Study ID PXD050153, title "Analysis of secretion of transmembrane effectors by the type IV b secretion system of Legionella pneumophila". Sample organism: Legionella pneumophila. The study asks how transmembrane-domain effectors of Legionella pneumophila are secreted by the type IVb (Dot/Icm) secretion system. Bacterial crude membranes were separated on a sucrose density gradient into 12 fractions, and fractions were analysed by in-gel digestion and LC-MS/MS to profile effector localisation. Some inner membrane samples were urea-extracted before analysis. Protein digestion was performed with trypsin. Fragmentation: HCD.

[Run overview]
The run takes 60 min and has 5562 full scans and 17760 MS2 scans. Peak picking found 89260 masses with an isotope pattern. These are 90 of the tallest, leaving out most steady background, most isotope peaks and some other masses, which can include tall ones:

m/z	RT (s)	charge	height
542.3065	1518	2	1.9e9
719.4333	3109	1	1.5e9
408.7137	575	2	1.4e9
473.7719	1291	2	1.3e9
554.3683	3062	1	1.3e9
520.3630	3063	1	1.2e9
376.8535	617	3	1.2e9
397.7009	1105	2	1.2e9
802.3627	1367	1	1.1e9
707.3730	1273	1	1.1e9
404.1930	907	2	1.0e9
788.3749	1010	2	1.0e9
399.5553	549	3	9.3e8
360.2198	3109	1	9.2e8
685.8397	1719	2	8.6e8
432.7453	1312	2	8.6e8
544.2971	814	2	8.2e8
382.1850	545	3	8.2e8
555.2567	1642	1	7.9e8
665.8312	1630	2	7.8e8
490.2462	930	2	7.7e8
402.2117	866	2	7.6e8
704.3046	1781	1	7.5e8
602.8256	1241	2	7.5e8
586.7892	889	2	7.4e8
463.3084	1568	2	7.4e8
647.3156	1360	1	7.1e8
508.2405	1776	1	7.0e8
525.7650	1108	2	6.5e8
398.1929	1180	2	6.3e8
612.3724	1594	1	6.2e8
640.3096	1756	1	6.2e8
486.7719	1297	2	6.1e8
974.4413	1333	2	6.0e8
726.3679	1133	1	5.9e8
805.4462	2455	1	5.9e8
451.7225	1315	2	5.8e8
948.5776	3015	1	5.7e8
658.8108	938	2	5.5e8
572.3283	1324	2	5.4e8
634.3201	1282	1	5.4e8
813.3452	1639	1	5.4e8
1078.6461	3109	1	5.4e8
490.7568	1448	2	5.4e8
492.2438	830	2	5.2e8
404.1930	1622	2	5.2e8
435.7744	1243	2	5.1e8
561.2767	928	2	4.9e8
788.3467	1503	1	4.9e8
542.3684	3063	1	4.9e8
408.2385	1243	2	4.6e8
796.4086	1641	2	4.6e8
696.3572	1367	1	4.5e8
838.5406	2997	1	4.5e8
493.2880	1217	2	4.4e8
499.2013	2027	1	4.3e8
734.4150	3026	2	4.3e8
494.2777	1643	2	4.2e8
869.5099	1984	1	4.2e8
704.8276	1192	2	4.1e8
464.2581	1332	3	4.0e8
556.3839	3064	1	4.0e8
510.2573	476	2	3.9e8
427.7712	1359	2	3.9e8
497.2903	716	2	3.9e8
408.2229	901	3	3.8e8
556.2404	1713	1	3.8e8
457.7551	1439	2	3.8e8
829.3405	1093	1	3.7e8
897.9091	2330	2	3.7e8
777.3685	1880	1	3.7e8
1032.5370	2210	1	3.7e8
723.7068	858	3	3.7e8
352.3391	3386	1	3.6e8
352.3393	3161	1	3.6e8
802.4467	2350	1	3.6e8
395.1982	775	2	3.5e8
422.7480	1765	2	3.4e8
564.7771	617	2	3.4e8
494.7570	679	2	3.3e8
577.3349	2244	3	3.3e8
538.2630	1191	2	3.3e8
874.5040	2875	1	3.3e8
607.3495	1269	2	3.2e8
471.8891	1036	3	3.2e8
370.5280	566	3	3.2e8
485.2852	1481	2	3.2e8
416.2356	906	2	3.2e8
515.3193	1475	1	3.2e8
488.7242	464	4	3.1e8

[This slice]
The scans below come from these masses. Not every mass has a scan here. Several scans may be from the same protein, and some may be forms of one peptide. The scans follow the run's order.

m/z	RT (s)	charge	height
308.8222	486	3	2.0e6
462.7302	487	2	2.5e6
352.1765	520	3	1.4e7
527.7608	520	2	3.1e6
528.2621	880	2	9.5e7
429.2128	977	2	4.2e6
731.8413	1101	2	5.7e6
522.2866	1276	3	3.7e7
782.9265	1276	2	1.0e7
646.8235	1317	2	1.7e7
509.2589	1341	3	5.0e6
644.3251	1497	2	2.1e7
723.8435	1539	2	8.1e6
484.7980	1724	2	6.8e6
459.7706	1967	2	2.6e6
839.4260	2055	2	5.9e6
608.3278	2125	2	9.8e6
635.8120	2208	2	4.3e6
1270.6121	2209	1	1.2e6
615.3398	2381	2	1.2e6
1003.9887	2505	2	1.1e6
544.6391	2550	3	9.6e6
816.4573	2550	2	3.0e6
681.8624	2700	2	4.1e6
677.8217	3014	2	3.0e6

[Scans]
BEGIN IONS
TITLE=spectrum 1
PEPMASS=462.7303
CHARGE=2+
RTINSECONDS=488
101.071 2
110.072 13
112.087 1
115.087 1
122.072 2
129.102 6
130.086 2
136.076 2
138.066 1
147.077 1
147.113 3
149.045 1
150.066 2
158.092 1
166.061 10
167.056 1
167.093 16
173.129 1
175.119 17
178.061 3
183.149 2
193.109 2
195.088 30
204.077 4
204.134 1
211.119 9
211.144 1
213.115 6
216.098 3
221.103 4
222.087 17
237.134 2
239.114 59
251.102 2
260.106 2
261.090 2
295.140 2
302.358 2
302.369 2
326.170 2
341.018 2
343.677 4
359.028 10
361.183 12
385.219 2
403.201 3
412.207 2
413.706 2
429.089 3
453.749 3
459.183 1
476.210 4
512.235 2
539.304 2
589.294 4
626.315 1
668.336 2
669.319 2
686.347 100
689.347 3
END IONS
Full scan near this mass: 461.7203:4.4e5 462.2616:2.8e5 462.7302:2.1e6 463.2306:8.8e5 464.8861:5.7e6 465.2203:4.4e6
Ion assignments: H immonium 110.072, R-NH3 immonium 112.087, y1-NH3 158.092, y1 175.119, int(PL-CO) 183.149, a2 211.119, int(PL) 211.144, b2-H2O 221.103, b2 239.114, int(PLD) 326.170, y6++ 343.677, y3 361.183, y7-H2O++ 403.201, y7++ 412.207, y4-NH3 459.183, y4 476.210, int(PLDAD) 512.235, y5 589.294, y6-H2O 668.336, y6-NH3 669.319, y6 686.347
Proposed peptide: THPLDADR (confidence 99%)

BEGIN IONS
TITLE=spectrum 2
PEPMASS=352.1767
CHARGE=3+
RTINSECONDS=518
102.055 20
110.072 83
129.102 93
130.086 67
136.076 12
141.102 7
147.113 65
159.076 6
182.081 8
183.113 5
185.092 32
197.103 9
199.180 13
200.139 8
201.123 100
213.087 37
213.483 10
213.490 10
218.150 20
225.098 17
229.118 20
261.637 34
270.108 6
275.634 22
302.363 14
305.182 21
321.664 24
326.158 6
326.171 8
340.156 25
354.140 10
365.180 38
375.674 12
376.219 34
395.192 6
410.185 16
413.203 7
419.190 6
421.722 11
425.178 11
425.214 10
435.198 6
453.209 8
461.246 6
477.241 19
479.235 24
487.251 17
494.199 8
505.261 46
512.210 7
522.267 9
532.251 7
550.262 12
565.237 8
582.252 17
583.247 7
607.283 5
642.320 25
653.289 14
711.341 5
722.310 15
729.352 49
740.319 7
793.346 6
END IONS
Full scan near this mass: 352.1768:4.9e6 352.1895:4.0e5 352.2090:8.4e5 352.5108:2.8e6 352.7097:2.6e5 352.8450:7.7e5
Ion assignments: E immonium 102.055, H immonium 110.072, y1-H2O 129.102, y1-NH3 130.086, y1 147.113, int(AS) 159.076, a2 185.092, int(SH-CO) 197.103, y2-H2O 200.139, y2-NH3 201.123, b2 213.087, y2 218.150, int(SH) 225.098, int(DL) 229.118, b5++ 275.634, y3 305.182, y6++ 321.664, b3 326.171, b6++ 340.156, int(SHE) 354.140, y7++ 365.180, b7++ 375.674, y4 376.219, b4-H2O 395.192, b8-H2O++ 410.185, b4 413.203, b8++ 419.190, y8++ 421.722, int(SHEA) 425.178, int(DLSH) 453.209, y9++ 479.235, y5-H2O 487.251, y5 505.261, a5 522.267, b5-H2O 532.251, b5 550.262, y6 642.320, y7-H2O 711.341, y7 729.352
Proposed peptide: PDLSHEASAK (confidence 99%)

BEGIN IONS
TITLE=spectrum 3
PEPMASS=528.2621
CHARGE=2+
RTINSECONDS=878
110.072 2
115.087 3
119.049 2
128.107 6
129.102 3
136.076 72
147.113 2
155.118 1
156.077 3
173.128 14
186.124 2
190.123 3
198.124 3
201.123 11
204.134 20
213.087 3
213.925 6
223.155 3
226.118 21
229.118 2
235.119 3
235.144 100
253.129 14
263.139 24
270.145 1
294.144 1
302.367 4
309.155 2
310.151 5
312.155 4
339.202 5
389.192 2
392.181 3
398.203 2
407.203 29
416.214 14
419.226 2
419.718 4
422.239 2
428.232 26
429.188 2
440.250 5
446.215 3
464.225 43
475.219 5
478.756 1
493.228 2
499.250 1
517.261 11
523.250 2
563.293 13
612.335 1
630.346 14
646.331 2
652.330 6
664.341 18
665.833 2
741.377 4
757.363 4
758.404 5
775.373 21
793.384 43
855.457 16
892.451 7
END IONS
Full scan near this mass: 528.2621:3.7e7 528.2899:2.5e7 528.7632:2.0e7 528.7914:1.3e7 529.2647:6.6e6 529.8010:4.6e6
Ion assignments: no ion series assigned
Proposed peptide: not identified

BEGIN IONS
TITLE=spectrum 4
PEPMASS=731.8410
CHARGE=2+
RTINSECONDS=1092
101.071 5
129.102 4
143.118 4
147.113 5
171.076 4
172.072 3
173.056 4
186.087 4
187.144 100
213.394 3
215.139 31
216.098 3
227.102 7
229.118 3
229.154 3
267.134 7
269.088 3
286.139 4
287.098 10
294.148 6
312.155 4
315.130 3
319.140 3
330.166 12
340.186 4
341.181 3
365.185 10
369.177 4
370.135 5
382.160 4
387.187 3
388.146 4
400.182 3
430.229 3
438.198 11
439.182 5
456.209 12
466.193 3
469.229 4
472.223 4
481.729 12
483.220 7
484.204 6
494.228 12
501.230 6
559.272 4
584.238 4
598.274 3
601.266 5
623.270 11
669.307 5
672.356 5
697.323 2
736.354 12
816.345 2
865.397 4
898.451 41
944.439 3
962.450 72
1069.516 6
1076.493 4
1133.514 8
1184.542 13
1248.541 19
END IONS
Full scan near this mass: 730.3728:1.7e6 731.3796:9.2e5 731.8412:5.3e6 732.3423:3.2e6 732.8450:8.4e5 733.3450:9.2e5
Ion assignments: y1-H2O 129.102, y1 147.113, int(GN) 172.072, int(DG) 173.056, a2 187.144, b2 215.139, int(PE) 227.102, int(LD) 229.118, int(LDG) 286.139, int(DGN) 287.098, y2 294.148, b3-H2O 312.155, b3 330.166, int(PEL) 340.186, y3 365.185, b4-H2O 369.177, b4 387.187, int(LDGN) 400.182, y4-CH4SO 430.229, int(PELE) 469.229, y8++ 481.729, b5-H2O 483.220, b5-NH3 484.204, y4 494.228, b5 501.230, y5-CH4SO 559.272, int(PELEE) 598.274, y5 623.270, int(PELEEA) 669.307, y6-CH4SO 672.356, y6 736.354, y7 865.397, y8-CH4SO 898.451, y8-H2O 944.439, y8 962.450, y10-CH4SO 1069.516, y9 1076.493, y10 1133.514, y11-CH4SO 1184.542, y11 1248.541
Proposed peptide: TLDGNPELEEAM(+15.99)K (confidence 99%)

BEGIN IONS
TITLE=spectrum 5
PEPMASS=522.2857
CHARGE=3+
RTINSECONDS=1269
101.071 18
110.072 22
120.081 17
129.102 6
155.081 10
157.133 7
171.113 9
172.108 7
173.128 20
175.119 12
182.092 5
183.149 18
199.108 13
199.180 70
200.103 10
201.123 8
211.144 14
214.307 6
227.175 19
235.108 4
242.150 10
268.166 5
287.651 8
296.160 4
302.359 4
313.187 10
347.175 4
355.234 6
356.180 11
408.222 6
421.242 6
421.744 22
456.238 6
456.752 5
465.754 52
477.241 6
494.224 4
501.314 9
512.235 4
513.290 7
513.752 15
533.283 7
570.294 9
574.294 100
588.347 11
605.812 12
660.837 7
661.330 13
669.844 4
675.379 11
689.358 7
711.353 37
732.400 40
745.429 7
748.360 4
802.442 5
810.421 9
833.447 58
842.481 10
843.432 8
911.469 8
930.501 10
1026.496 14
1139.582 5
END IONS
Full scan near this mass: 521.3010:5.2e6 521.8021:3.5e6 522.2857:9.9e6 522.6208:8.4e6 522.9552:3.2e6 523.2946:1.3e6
Ion assignments: Q immonium 101.071, H immonium 110.072, int(PG) 155.081, int(QA-CO) 172.108, int(TV-CO) 173.128, y1 175.119, a2 199.180, int(QA) 200.103, int(TV) 201.123, b2 227.175, int(LQ) 242.150, y6++ 287.651, int(LQA) 313.187, y7-H2O++ 347.175, b3 355.234, y7++ 356.180, y9++ 456.238, y5 477.241, y10++ 513.752, y11++ 570.294, y6 574.294, y12++ 605.812, y13-H2O++ 660.837, y13-NH3++ 661.330, y13++ 669.844, y7 711.353, y8 810.421, y9 911.469, y10 1026.496, y11 1139.582
Proposed peptide: LLQAIDTVHPGSASR (confidence 99%)

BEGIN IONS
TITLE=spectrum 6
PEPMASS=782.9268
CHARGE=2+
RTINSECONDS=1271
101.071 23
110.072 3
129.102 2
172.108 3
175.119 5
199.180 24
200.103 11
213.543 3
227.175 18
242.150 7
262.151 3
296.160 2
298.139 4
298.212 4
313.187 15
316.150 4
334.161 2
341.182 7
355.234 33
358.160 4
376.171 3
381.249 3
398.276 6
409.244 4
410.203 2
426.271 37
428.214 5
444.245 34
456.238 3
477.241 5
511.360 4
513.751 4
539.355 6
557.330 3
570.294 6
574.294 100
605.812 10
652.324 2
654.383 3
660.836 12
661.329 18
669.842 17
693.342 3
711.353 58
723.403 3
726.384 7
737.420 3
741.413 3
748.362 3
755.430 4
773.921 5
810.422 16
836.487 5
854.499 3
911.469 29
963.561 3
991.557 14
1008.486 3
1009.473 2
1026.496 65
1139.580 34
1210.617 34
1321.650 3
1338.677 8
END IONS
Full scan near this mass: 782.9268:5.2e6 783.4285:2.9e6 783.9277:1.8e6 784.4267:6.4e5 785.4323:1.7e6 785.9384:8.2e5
Same neutral mass as scan 5, in a different charge state and at about the same time. Recurring here: that scan's y9, y9++, y10, y10++, y11, y11++, y12++ and y13++.
Ion assignments: Q immonium 101.071, H immonium 110.072, int(QA-CO) 172.108, y1 175.119, a2 199.180, int(QA) 200.103, b2 227.175, int(LQ) 242.150, y2 262.151, int(DTV-H2O) 298.139, int(LQA) 313.187, int(DTV) 316.150, b3 355.234, a4 398.276, b4-NH3 409.244, b4 426.271, int(QAID) 428.214, y9++ 456.238, y5 477.241, a5 511.360, y10++ 513.751, b5 539.355, y11++ 570.294, y6 574.294, y12++ 605.812, b6 654.383, y13-H2O++ 660.836, y13-NH3++ 661.329, y13++ 669.842, y7-H2O 693.342, y7 711.353, y14++ 726.384, b7-H2O 737.420, b7 755.430, precursor-H2O++ 773.921, y8 810.422, b8-H2O 836.487, b8 854.499, y9 911.469, a9 963.561, b9 991.557, y10-H2O 1008.486, y10-NH3 1009.473, y10 1026.496, y11 1139.580, y12 1210.617, y13-NH3 1321.650, y13 1338.677
Proposed peptide: LLQAIDTVHPGSASR (confidence 99%)

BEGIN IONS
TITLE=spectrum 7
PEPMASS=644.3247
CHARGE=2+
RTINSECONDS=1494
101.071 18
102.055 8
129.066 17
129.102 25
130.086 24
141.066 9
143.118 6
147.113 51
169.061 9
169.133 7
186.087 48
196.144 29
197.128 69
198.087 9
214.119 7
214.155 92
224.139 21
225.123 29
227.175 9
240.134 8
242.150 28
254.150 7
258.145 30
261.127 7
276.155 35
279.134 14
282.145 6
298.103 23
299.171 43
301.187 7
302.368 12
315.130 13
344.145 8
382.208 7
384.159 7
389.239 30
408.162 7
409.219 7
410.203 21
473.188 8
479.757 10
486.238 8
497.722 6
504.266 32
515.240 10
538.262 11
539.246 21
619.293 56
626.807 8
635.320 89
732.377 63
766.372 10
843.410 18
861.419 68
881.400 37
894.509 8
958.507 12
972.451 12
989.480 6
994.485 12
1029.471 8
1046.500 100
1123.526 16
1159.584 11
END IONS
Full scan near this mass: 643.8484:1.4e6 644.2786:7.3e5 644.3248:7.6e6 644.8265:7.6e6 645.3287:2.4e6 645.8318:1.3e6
Ion assignments: a1 101.071, E immonium 102.055, y1-H2O 129.102, y1-NH3 130.086, y1 147.113, int(GQ) 186.087, a2 214.155, b2-H2O 224.139, b2-NH3 225.123, b2 242.150, y2-H2O 258.145, y2 276.155, b3-NH3 282.145, b3 299.171, int(GQE) 315.130, int(LDD) 344.145, y3 389.239, b4-H2O 409.219, b4-NH3 410.203, int(ELDD) 473.188, y8-H2O++ 486.238, y4 504.266, y9-NH3++ 515.240, b5-H2O 538.262, b5-NH3 539.246, y5 619.293, precursor-H2O++ 635.320, y6 732.377, b7-H2O 766.372, y7-H2O 843.410, y7 861.419, b8-H2O 881.400, y8-NH3 972.451, y8 989.480, b9-H2O 994.485, y9-NH3 1029.471, y9 1046.500, b10-H2O 1123.526, y10 1159.584
Proposed peptide: QLGQELDDIEK (confidence 99%)

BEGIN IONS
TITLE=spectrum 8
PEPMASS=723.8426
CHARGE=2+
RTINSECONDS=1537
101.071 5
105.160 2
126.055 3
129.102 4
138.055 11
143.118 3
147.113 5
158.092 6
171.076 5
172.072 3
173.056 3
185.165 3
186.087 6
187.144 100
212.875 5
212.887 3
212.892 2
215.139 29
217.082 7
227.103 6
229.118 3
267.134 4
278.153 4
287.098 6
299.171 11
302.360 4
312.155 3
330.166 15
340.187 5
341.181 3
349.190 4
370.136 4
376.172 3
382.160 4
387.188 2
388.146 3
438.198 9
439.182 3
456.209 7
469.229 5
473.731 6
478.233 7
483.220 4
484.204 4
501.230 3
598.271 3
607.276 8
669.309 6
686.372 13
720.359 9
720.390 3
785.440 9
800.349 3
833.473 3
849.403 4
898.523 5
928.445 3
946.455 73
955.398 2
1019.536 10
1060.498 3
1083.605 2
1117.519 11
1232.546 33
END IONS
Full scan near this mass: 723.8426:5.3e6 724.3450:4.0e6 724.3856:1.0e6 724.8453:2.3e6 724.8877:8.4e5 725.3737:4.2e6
Relative to scan 4, the neutral mass is about 16.00 Da lighter. Shared peaks include that scan's b2, b3, b4, b5 and y1. Moved by the same mass: scan 4's y2 to 278.153, y3 to 349.190, y4 to 478.233, y5 to 607.276, y6 to 720.359.
Ion assignments: y1-H2O 129.102, y1 147.113, int(GN) 172.072, int(DG) 173.056, a2 187.144, b2 215.139, int(PE) 227.103, int(LD) 229.118, y2 278.153, int(DGN) 287.098, b3-H2O 312.155, b3 330.166, int(PEL) 340.187, y3 349.190, b4 387.188, int(PELE) 469.229, y8++ 473.731, y4 478.233, b5-H2O 483.220, b5-NH3 484.204, b5 501.230, int(PELEE) 598.271, y5 607.276, int(PELEEA) 669.309, y6 720.359, y7 849.403, y8-H2O 928.445, y8 946.455, y9 1060.498, y10 1117.519, y11 1232.546
Proposed peptide: TLDGNPELEEAMK (confidence 99%)

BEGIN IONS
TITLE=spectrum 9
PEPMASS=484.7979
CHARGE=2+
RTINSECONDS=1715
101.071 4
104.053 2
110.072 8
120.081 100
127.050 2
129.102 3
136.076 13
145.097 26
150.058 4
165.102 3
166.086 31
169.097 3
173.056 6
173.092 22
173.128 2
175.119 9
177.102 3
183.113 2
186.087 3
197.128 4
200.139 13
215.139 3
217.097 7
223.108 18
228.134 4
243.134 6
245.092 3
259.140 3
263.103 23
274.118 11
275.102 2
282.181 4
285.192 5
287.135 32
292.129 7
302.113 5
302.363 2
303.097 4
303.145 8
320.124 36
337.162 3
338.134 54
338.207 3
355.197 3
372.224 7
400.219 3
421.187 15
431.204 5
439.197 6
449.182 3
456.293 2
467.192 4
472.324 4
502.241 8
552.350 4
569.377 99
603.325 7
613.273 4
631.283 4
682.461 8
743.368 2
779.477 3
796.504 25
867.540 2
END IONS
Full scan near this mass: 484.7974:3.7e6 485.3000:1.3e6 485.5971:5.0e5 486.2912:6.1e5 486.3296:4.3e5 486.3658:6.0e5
Ion assignments: a2 145.097, b2 173.092, y1 175.119, a3 259.140, int(IPA) 282.181, y5++ 285.192, b3 287.135, a4 372.224, b4 400.219, y4 472.324, y5-NH3 552.350, y5 569.377, y6 682.461, y7-NH3 779.477, y7 796.504, y8 867.540
Proposed peptide: TANIPAILR (confidence 99%)

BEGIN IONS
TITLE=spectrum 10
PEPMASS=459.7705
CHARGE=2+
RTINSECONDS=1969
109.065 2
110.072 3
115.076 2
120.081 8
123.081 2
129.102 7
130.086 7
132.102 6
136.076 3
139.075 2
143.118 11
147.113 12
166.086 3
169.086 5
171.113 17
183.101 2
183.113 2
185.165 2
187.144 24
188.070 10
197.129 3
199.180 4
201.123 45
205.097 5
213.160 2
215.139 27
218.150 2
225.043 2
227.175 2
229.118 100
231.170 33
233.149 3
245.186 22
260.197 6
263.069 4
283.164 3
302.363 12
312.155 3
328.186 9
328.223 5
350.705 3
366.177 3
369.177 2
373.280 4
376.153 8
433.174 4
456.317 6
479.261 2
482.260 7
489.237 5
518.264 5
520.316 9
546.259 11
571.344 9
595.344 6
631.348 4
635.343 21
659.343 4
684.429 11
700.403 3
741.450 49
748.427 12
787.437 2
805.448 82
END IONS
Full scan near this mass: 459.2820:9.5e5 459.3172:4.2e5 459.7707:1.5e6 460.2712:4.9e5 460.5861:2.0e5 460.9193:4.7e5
Ion assignments: y1-H2O 129.102, y1-NH3 130.086, a2 143.118, y1 147.113, b2 171.113, y2 260.197, y3 373.280, int(IDM(+15.99)) 376.153, int(GIDM(+15.99)) 433.174, y4-CH4SO 456.317, b5-CH4SO 482.260, int(IDM(+15.99)L) 489.237, a5 518.264, y4 520.316, b5 546.259, y5-CH4SO 571.344, b6-CH4SO 595.344, a6 631.348, y5 635.343, b6 659.343, y6-CH4SO 684.429, y7-CH4SO 741.450, y6 748.427, y7-H2O 787.437, y7 805.448
Proposed peptide: IGIDM(+15.99)LIK (confidence 99%)

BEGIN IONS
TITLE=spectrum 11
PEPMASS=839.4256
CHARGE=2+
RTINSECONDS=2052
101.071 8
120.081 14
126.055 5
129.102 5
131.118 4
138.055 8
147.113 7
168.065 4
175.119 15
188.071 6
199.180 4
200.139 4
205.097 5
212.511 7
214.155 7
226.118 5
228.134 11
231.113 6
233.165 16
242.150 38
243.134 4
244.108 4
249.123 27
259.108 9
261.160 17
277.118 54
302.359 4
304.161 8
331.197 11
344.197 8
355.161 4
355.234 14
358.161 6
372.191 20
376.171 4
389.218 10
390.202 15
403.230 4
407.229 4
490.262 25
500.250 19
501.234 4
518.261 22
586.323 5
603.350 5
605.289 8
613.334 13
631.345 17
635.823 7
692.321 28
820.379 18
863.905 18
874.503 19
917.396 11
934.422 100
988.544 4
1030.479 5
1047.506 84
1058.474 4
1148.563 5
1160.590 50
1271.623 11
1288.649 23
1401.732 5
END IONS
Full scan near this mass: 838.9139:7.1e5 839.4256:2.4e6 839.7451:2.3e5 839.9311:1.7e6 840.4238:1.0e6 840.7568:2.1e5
Ion assignments: Q immonium 101.071, F immonium 120.081, y1 175.119, int(IN-CO) 200.139, int(IQ-CO) 214.155, int(IN) 228.134, int(FI-CO) 233.165, int(IQ) 242.150, a2 249.123, b2-H2O 259.108, int(FI) 261.160, b2 277.118, y2 304.161, int(IQL) 355.234, b3-H2O 372.191, int(FIQ) 389.218, b3 390.202, y3 403.230, y4 490.262, b4-H2O 500.250, b4-NH3 501.234, b4 518.261, a5 603.350, y5 605.289, b5-H2O 613.334, b5 631.345, y11-H2O++ 635.823, y6 692.321, y7 820.379, y8-NH3 917.396, y8 934.422, y9-NH3 1030.479, y9 1047.506, y10 1160.590, y11-NH3 1271.623, y11 1288.649, y12 1401.732
Proposed peptide: EFIQLINQSDSVER (confidence 99%)

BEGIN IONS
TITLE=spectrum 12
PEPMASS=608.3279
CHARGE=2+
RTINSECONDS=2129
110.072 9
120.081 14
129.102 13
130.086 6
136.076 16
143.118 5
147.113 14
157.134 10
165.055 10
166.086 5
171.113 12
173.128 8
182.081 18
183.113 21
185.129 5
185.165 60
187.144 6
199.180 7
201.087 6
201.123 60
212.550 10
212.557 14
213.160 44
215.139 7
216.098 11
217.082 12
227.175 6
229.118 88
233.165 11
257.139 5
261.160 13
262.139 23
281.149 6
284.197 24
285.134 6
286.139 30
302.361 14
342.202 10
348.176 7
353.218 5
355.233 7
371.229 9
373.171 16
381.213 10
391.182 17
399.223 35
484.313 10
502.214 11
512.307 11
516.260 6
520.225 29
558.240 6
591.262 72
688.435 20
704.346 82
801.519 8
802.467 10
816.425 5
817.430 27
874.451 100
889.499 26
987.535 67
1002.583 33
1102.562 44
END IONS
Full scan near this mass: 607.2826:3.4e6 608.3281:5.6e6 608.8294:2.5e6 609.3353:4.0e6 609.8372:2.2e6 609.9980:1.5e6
Ion assignments: y1-H2O 129.102, y1-NH3 130.086, int(LG-CO) 143.118, y1 147.113, int(LA-CO) 157.134, int(LG) 171.113, int(LA) 185.129, int(LL-CO) 199.180, int(AE) 201.087, a2 201.123, int(LL) 227.175, b2 229.118, y2 262.139, int(LGL) 284.197, int(DLG) 286.139, b3 342.202, int(GLLA) 355.233, a4 371.229, y3-H2O 373.171, b4-H2O 381.213, y3 391.182, b4 399.223, a5 484.313, y4-H2O 502.214, b5 512.307, y4 520.225, y5 591.262, y6 704.346, y7 817.430, y8 874.451, y9 987.535, y10 1102.562
Proposed peptide: IDLGLLAEEDK (confidence 99%)

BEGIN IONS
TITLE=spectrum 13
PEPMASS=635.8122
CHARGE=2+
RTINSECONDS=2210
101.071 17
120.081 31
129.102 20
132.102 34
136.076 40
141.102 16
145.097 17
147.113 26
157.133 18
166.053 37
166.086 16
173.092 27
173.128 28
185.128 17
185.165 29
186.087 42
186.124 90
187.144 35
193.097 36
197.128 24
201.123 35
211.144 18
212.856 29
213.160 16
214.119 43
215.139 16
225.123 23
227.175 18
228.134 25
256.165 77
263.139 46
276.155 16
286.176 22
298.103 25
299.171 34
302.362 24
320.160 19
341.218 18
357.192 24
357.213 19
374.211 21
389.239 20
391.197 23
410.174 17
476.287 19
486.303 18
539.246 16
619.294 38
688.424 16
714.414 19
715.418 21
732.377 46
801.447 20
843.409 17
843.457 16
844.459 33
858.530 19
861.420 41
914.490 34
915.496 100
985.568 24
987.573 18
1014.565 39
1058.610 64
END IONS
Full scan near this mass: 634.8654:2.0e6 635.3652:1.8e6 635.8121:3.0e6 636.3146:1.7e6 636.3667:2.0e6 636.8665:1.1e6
Compared with scan 7, this peptide measures about 17.03 Da lighter. The peaks in common include that scan's y1, y2, y3, y5, y6 and y7. Moved by the same mass: scan 7's b2 to 225.123.
Ion assignments: Q immonium 101.071, y1-H2O 129.102, y1 147.113, a2 197.128, b2 225.123, y2 276.155, y3 389.239, b5 539.246, y5 619.294, y6 732.377, y7-H2O 843.409, y7 861.420
Proposed peptide: (-17.03)-QLGQELDDIEK (confidence 90%)
Further peaks fit a co-eluting peptide: AALVAELDTLPR, charge 2, m/z 634.87; its peaks: b3 256.165, y4 486.303, y6 714.414, y7 843.457, y8 914.490

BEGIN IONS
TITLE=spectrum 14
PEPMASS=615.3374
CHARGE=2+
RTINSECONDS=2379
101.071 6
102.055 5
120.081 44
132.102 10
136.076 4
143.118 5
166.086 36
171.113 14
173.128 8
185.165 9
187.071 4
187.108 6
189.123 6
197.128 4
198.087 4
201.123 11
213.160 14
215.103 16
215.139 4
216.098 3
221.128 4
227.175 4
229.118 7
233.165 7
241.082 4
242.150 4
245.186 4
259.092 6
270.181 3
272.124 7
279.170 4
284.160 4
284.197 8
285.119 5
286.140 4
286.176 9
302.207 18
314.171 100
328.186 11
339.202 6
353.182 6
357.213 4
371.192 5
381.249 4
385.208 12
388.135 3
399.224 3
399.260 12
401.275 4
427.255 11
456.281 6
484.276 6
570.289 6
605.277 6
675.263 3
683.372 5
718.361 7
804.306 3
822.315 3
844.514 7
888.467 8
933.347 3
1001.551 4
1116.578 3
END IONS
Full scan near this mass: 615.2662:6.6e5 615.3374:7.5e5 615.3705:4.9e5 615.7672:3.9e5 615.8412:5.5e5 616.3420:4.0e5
Ion assignments: no ion series assigned
Proposed peptide: unknown

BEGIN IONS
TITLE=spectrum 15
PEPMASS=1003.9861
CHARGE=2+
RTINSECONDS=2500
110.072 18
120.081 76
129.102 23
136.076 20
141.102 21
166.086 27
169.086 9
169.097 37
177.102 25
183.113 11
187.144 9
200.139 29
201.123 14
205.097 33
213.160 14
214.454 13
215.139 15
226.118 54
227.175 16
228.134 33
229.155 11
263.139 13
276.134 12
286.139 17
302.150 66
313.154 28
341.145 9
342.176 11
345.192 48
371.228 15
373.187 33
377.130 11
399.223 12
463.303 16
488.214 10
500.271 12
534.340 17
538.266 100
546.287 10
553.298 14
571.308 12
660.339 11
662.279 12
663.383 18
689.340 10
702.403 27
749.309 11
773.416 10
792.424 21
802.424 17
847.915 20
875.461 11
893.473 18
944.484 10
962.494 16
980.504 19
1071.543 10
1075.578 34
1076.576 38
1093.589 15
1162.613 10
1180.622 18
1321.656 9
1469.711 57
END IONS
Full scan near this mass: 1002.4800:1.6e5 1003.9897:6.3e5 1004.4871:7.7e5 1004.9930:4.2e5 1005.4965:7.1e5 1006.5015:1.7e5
Ion assignments: H immonium 110.072, F immonium 120.081, y1 166.086, b2 213.160, int(PAG) 226.118, int(AGF) 276.134, y2 313.154, int(DPAG) 341.145, int(PAGF) 373.187, int(SSSD) 377.130, b4 463.303, b5 534.340, y5 538.266, b6 663.383, b7 792.424, b17++ 847.915, b8-H2O 875.461, b8 893.473, b9-H2O 962.494, b9 980.504, b10-H2O 1075.578, b10-H2O isotope 1076.576, b10 1093.589, b11-H2O 1162.613, b11 1180.622, b14 1469.711
Proposed peptide: VLIHAEETSLSSSDPAGFF (confidence 99%)

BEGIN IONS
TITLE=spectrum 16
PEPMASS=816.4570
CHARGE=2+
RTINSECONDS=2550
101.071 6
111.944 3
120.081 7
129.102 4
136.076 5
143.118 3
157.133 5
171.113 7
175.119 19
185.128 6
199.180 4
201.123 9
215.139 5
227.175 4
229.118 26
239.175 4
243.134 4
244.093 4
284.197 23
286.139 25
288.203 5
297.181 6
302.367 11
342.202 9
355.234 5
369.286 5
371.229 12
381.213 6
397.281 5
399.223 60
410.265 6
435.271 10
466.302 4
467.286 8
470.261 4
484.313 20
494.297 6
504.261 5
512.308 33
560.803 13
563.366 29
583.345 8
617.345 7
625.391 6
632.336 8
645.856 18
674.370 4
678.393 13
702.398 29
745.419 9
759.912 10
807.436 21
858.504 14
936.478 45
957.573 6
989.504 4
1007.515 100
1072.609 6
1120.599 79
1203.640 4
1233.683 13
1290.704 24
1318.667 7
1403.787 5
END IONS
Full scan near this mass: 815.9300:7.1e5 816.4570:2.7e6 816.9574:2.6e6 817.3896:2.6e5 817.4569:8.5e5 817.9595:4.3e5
Compared with scan 12, the neutral mass is about 416.26 Da heavier. The peaks in common include that scan's b2, b3, b4 and b5. Shifted by that mass: scan 12's y1 to 563.366 (y4 here), y2 to 678.393 (y5 here), y3 to 807.436 (y6 here), y4 to 936.478 (y7 here), y5 to 1007.515 (y8 here).
Ion assignments: F immonium 120.081, int(LG-CO) 143.118, int(LA-CO) 157.133, int(LG) 171.113, y1 175.119, int(LA) 185.128, int(LL-CO) 199.180, a2 201.123, int(LL) 227.175, b2 229.118, int(LGL) 284.197, int(DLG) 286.139, y2 288.203, b3 342.202, int(GLLA) 355.234, a4 371.229, b4-H2O 381.213, int(LGLL) 397.281, b4 399.223, y3 435.271, a5 484.313, b5-H2O 494.297, y8++ 504.261, b5 512.308, y9++ 560.803, y4 563.366, y10++ 617.345, b6 625.391, y11++ 645.856, y5 678.393, y12++ 702.398, y13++ 759.912, y6 807.436, y7 936.478, y8-H2O 989.504, y8 1007.515, y9 1120.599, y10 1233.683, y11 1290.704, y12 1403.787
Proposed peptide: IDLGLLAEEDKFIR (confidence 99%)

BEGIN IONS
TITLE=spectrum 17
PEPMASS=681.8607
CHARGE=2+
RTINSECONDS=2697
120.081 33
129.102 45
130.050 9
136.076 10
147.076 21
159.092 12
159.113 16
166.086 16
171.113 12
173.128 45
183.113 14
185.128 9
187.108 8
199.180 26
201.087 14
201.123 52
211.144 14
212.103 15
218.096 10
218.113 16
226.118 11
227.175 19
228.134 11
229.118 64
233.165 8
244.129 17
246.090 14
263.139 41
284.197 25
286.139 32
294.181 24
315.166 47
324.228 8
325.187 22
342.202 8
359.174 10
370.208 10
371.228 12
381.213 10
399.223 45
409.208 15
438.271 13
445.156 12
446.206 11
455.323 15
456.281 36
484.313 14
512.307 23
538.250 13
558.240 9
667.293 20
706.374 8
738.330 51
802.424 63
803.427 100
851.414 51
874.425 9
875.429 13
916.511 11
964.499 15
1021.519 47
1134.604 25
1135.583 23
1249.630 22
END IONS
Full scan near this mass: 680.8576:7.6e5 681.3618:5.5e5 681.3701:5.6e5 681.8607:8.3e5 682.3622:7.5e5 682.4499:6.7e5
Compared with scan 12, the neutral mass is about 147.07 Da heavier. Recurring here: that scan's b2, b3, b4 and b5. Shifted by that mass: scan 12's y1 to 294.181 (y2 here), y2 to 409.208 (y3 here), y3 to 538.250 (y4 here), y4 to 667.293 (y5 here), y5 to 738.330 (y6 here).
Ion assignments: F immonium 120.081, y1 166.086, a2 201.123, b2 229.118, int(LGL) 284.197, int(DLG) 286.139, y2 294.181, b3 342.202, a4 371.228, b4-H2O 381.213, b4 399.223, y3 409.208, int(AEED) 445.156, a5 484.313, b5 512.307, y4 538.250, y5 667.293, y6 738.330, y7 851.414, y8 964.499, y9 1021.519, y10 1134.604, y11 1249.630
Proposed peptide: IDLGLLAEEDKF (confidence 99%)

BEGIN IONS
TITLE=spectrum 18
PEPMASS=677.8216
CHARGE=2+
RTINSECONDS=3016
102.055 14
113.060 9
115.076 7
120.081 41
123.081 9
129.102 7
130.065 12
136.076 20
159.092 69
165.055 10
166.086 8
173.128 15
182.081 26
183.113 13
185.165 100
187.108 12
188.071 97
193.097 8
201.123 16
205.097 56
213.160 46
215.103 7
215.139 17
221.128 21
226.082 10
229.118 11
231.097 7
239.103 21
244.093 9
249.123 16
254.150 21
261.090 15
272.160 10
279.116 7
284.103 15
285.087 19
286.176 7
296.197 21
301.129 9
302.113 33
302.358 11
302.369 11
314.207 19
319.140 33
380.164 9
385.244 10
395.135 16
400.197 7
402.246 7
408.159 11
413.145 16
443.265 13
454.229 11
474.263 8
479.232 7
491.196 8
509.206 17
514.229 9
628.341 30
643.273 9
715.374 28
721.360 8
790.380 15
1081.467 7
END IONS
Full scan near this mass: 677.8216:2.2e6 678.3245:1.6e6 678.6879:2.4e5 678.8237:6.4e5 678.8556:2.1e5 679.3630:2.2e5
Ion assignments: E immonium 102.055, F immonium 120.081, W immonium 159.092, a2 185.165, y1 205.097, b2 213.160, b3-H2O 296.197, y2-H2O 301.129, y2-NH3 302.113, b3 314.207, y2 319.140, int(TFM) 380.164, int(FME) 408.159, b4-H2O 443.265, int(TFME) 509.206, b6 721.360, b7-H2O 790.380
Proposed peptide: VITFMESVENW (confidence 99%)

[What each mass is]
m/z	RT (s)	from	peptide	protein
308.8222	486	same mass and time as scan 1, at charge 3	THPLDADR	Zn-dependent protease (A0A2S6F2B7)
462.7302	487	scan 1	THPLDADR	Zn-dependent protease (A0A2S6F2B7)
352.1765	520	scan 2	PDLSHEASAK	icmW
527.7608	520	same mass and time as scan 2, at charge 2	PDLSHEASAK	icmW
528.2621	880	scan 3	no label	-
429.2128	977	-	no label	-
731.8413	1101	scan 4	TLDGNPELEEAM(+15.99)K	icmW
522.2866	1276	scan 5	LLQAIDTVHPGSASR	icmW
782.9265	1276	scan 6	LLQAIDTVHPGSASR	icmW
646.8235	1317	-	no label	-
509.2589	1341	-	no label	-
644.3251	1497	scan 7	QLGQELDDIEK	icmW
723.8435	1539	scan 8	TLDGNPELEEAMK	icmW
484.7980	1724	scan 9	TANIPAILR	Zn-dependent protease (A0A2S6F2B7)
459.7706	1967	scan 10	IGIDM(+15.99)LIK	Zn-dependent protease (A0A2S6F2B7)
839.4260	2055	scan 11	EFIQLINQSDSVER	Zn-dependent protease (A0A2S6F2B7)
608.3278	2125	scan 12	IDLGLLAEEDK	icmW
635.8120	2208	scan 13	(-17.03)-QLGQELDDIEK	icmW
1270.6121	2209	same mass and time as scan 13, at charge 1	(-17.03)-QLGQELDDIEK	icmW
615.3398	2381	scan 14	no label	-
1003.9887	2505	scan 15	VLIHAEETSLSSSDPAGFF	icmW
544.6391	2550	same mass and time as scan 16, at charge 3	IDLGLLAEEDKFIR	icmW
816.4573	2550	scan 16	IDLGLLAEEDKFIR	icmW
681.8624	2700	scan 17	IDLGLLAEEDKF	icmW
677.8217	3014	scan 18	VITFMESVENW	icmW

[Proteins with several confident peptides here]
- Scans 1, 9, 10 and 11: 4 peptides of Zn-dependent protease (C3928_06040, A0A2S6F2B7). These scans cover residues 58-71, 208-215 and 239-255 of its 482 residues.
- Scans 2, 4, 5, 6, 7, 8, 12, 13, 15, 16, 17 and 18: 9 peptides of Type 4 adapter protein IcmW (icmW, Q5ZS31). These scans cover residues 2-11, 24-72 and 85-118 of its 151 residues.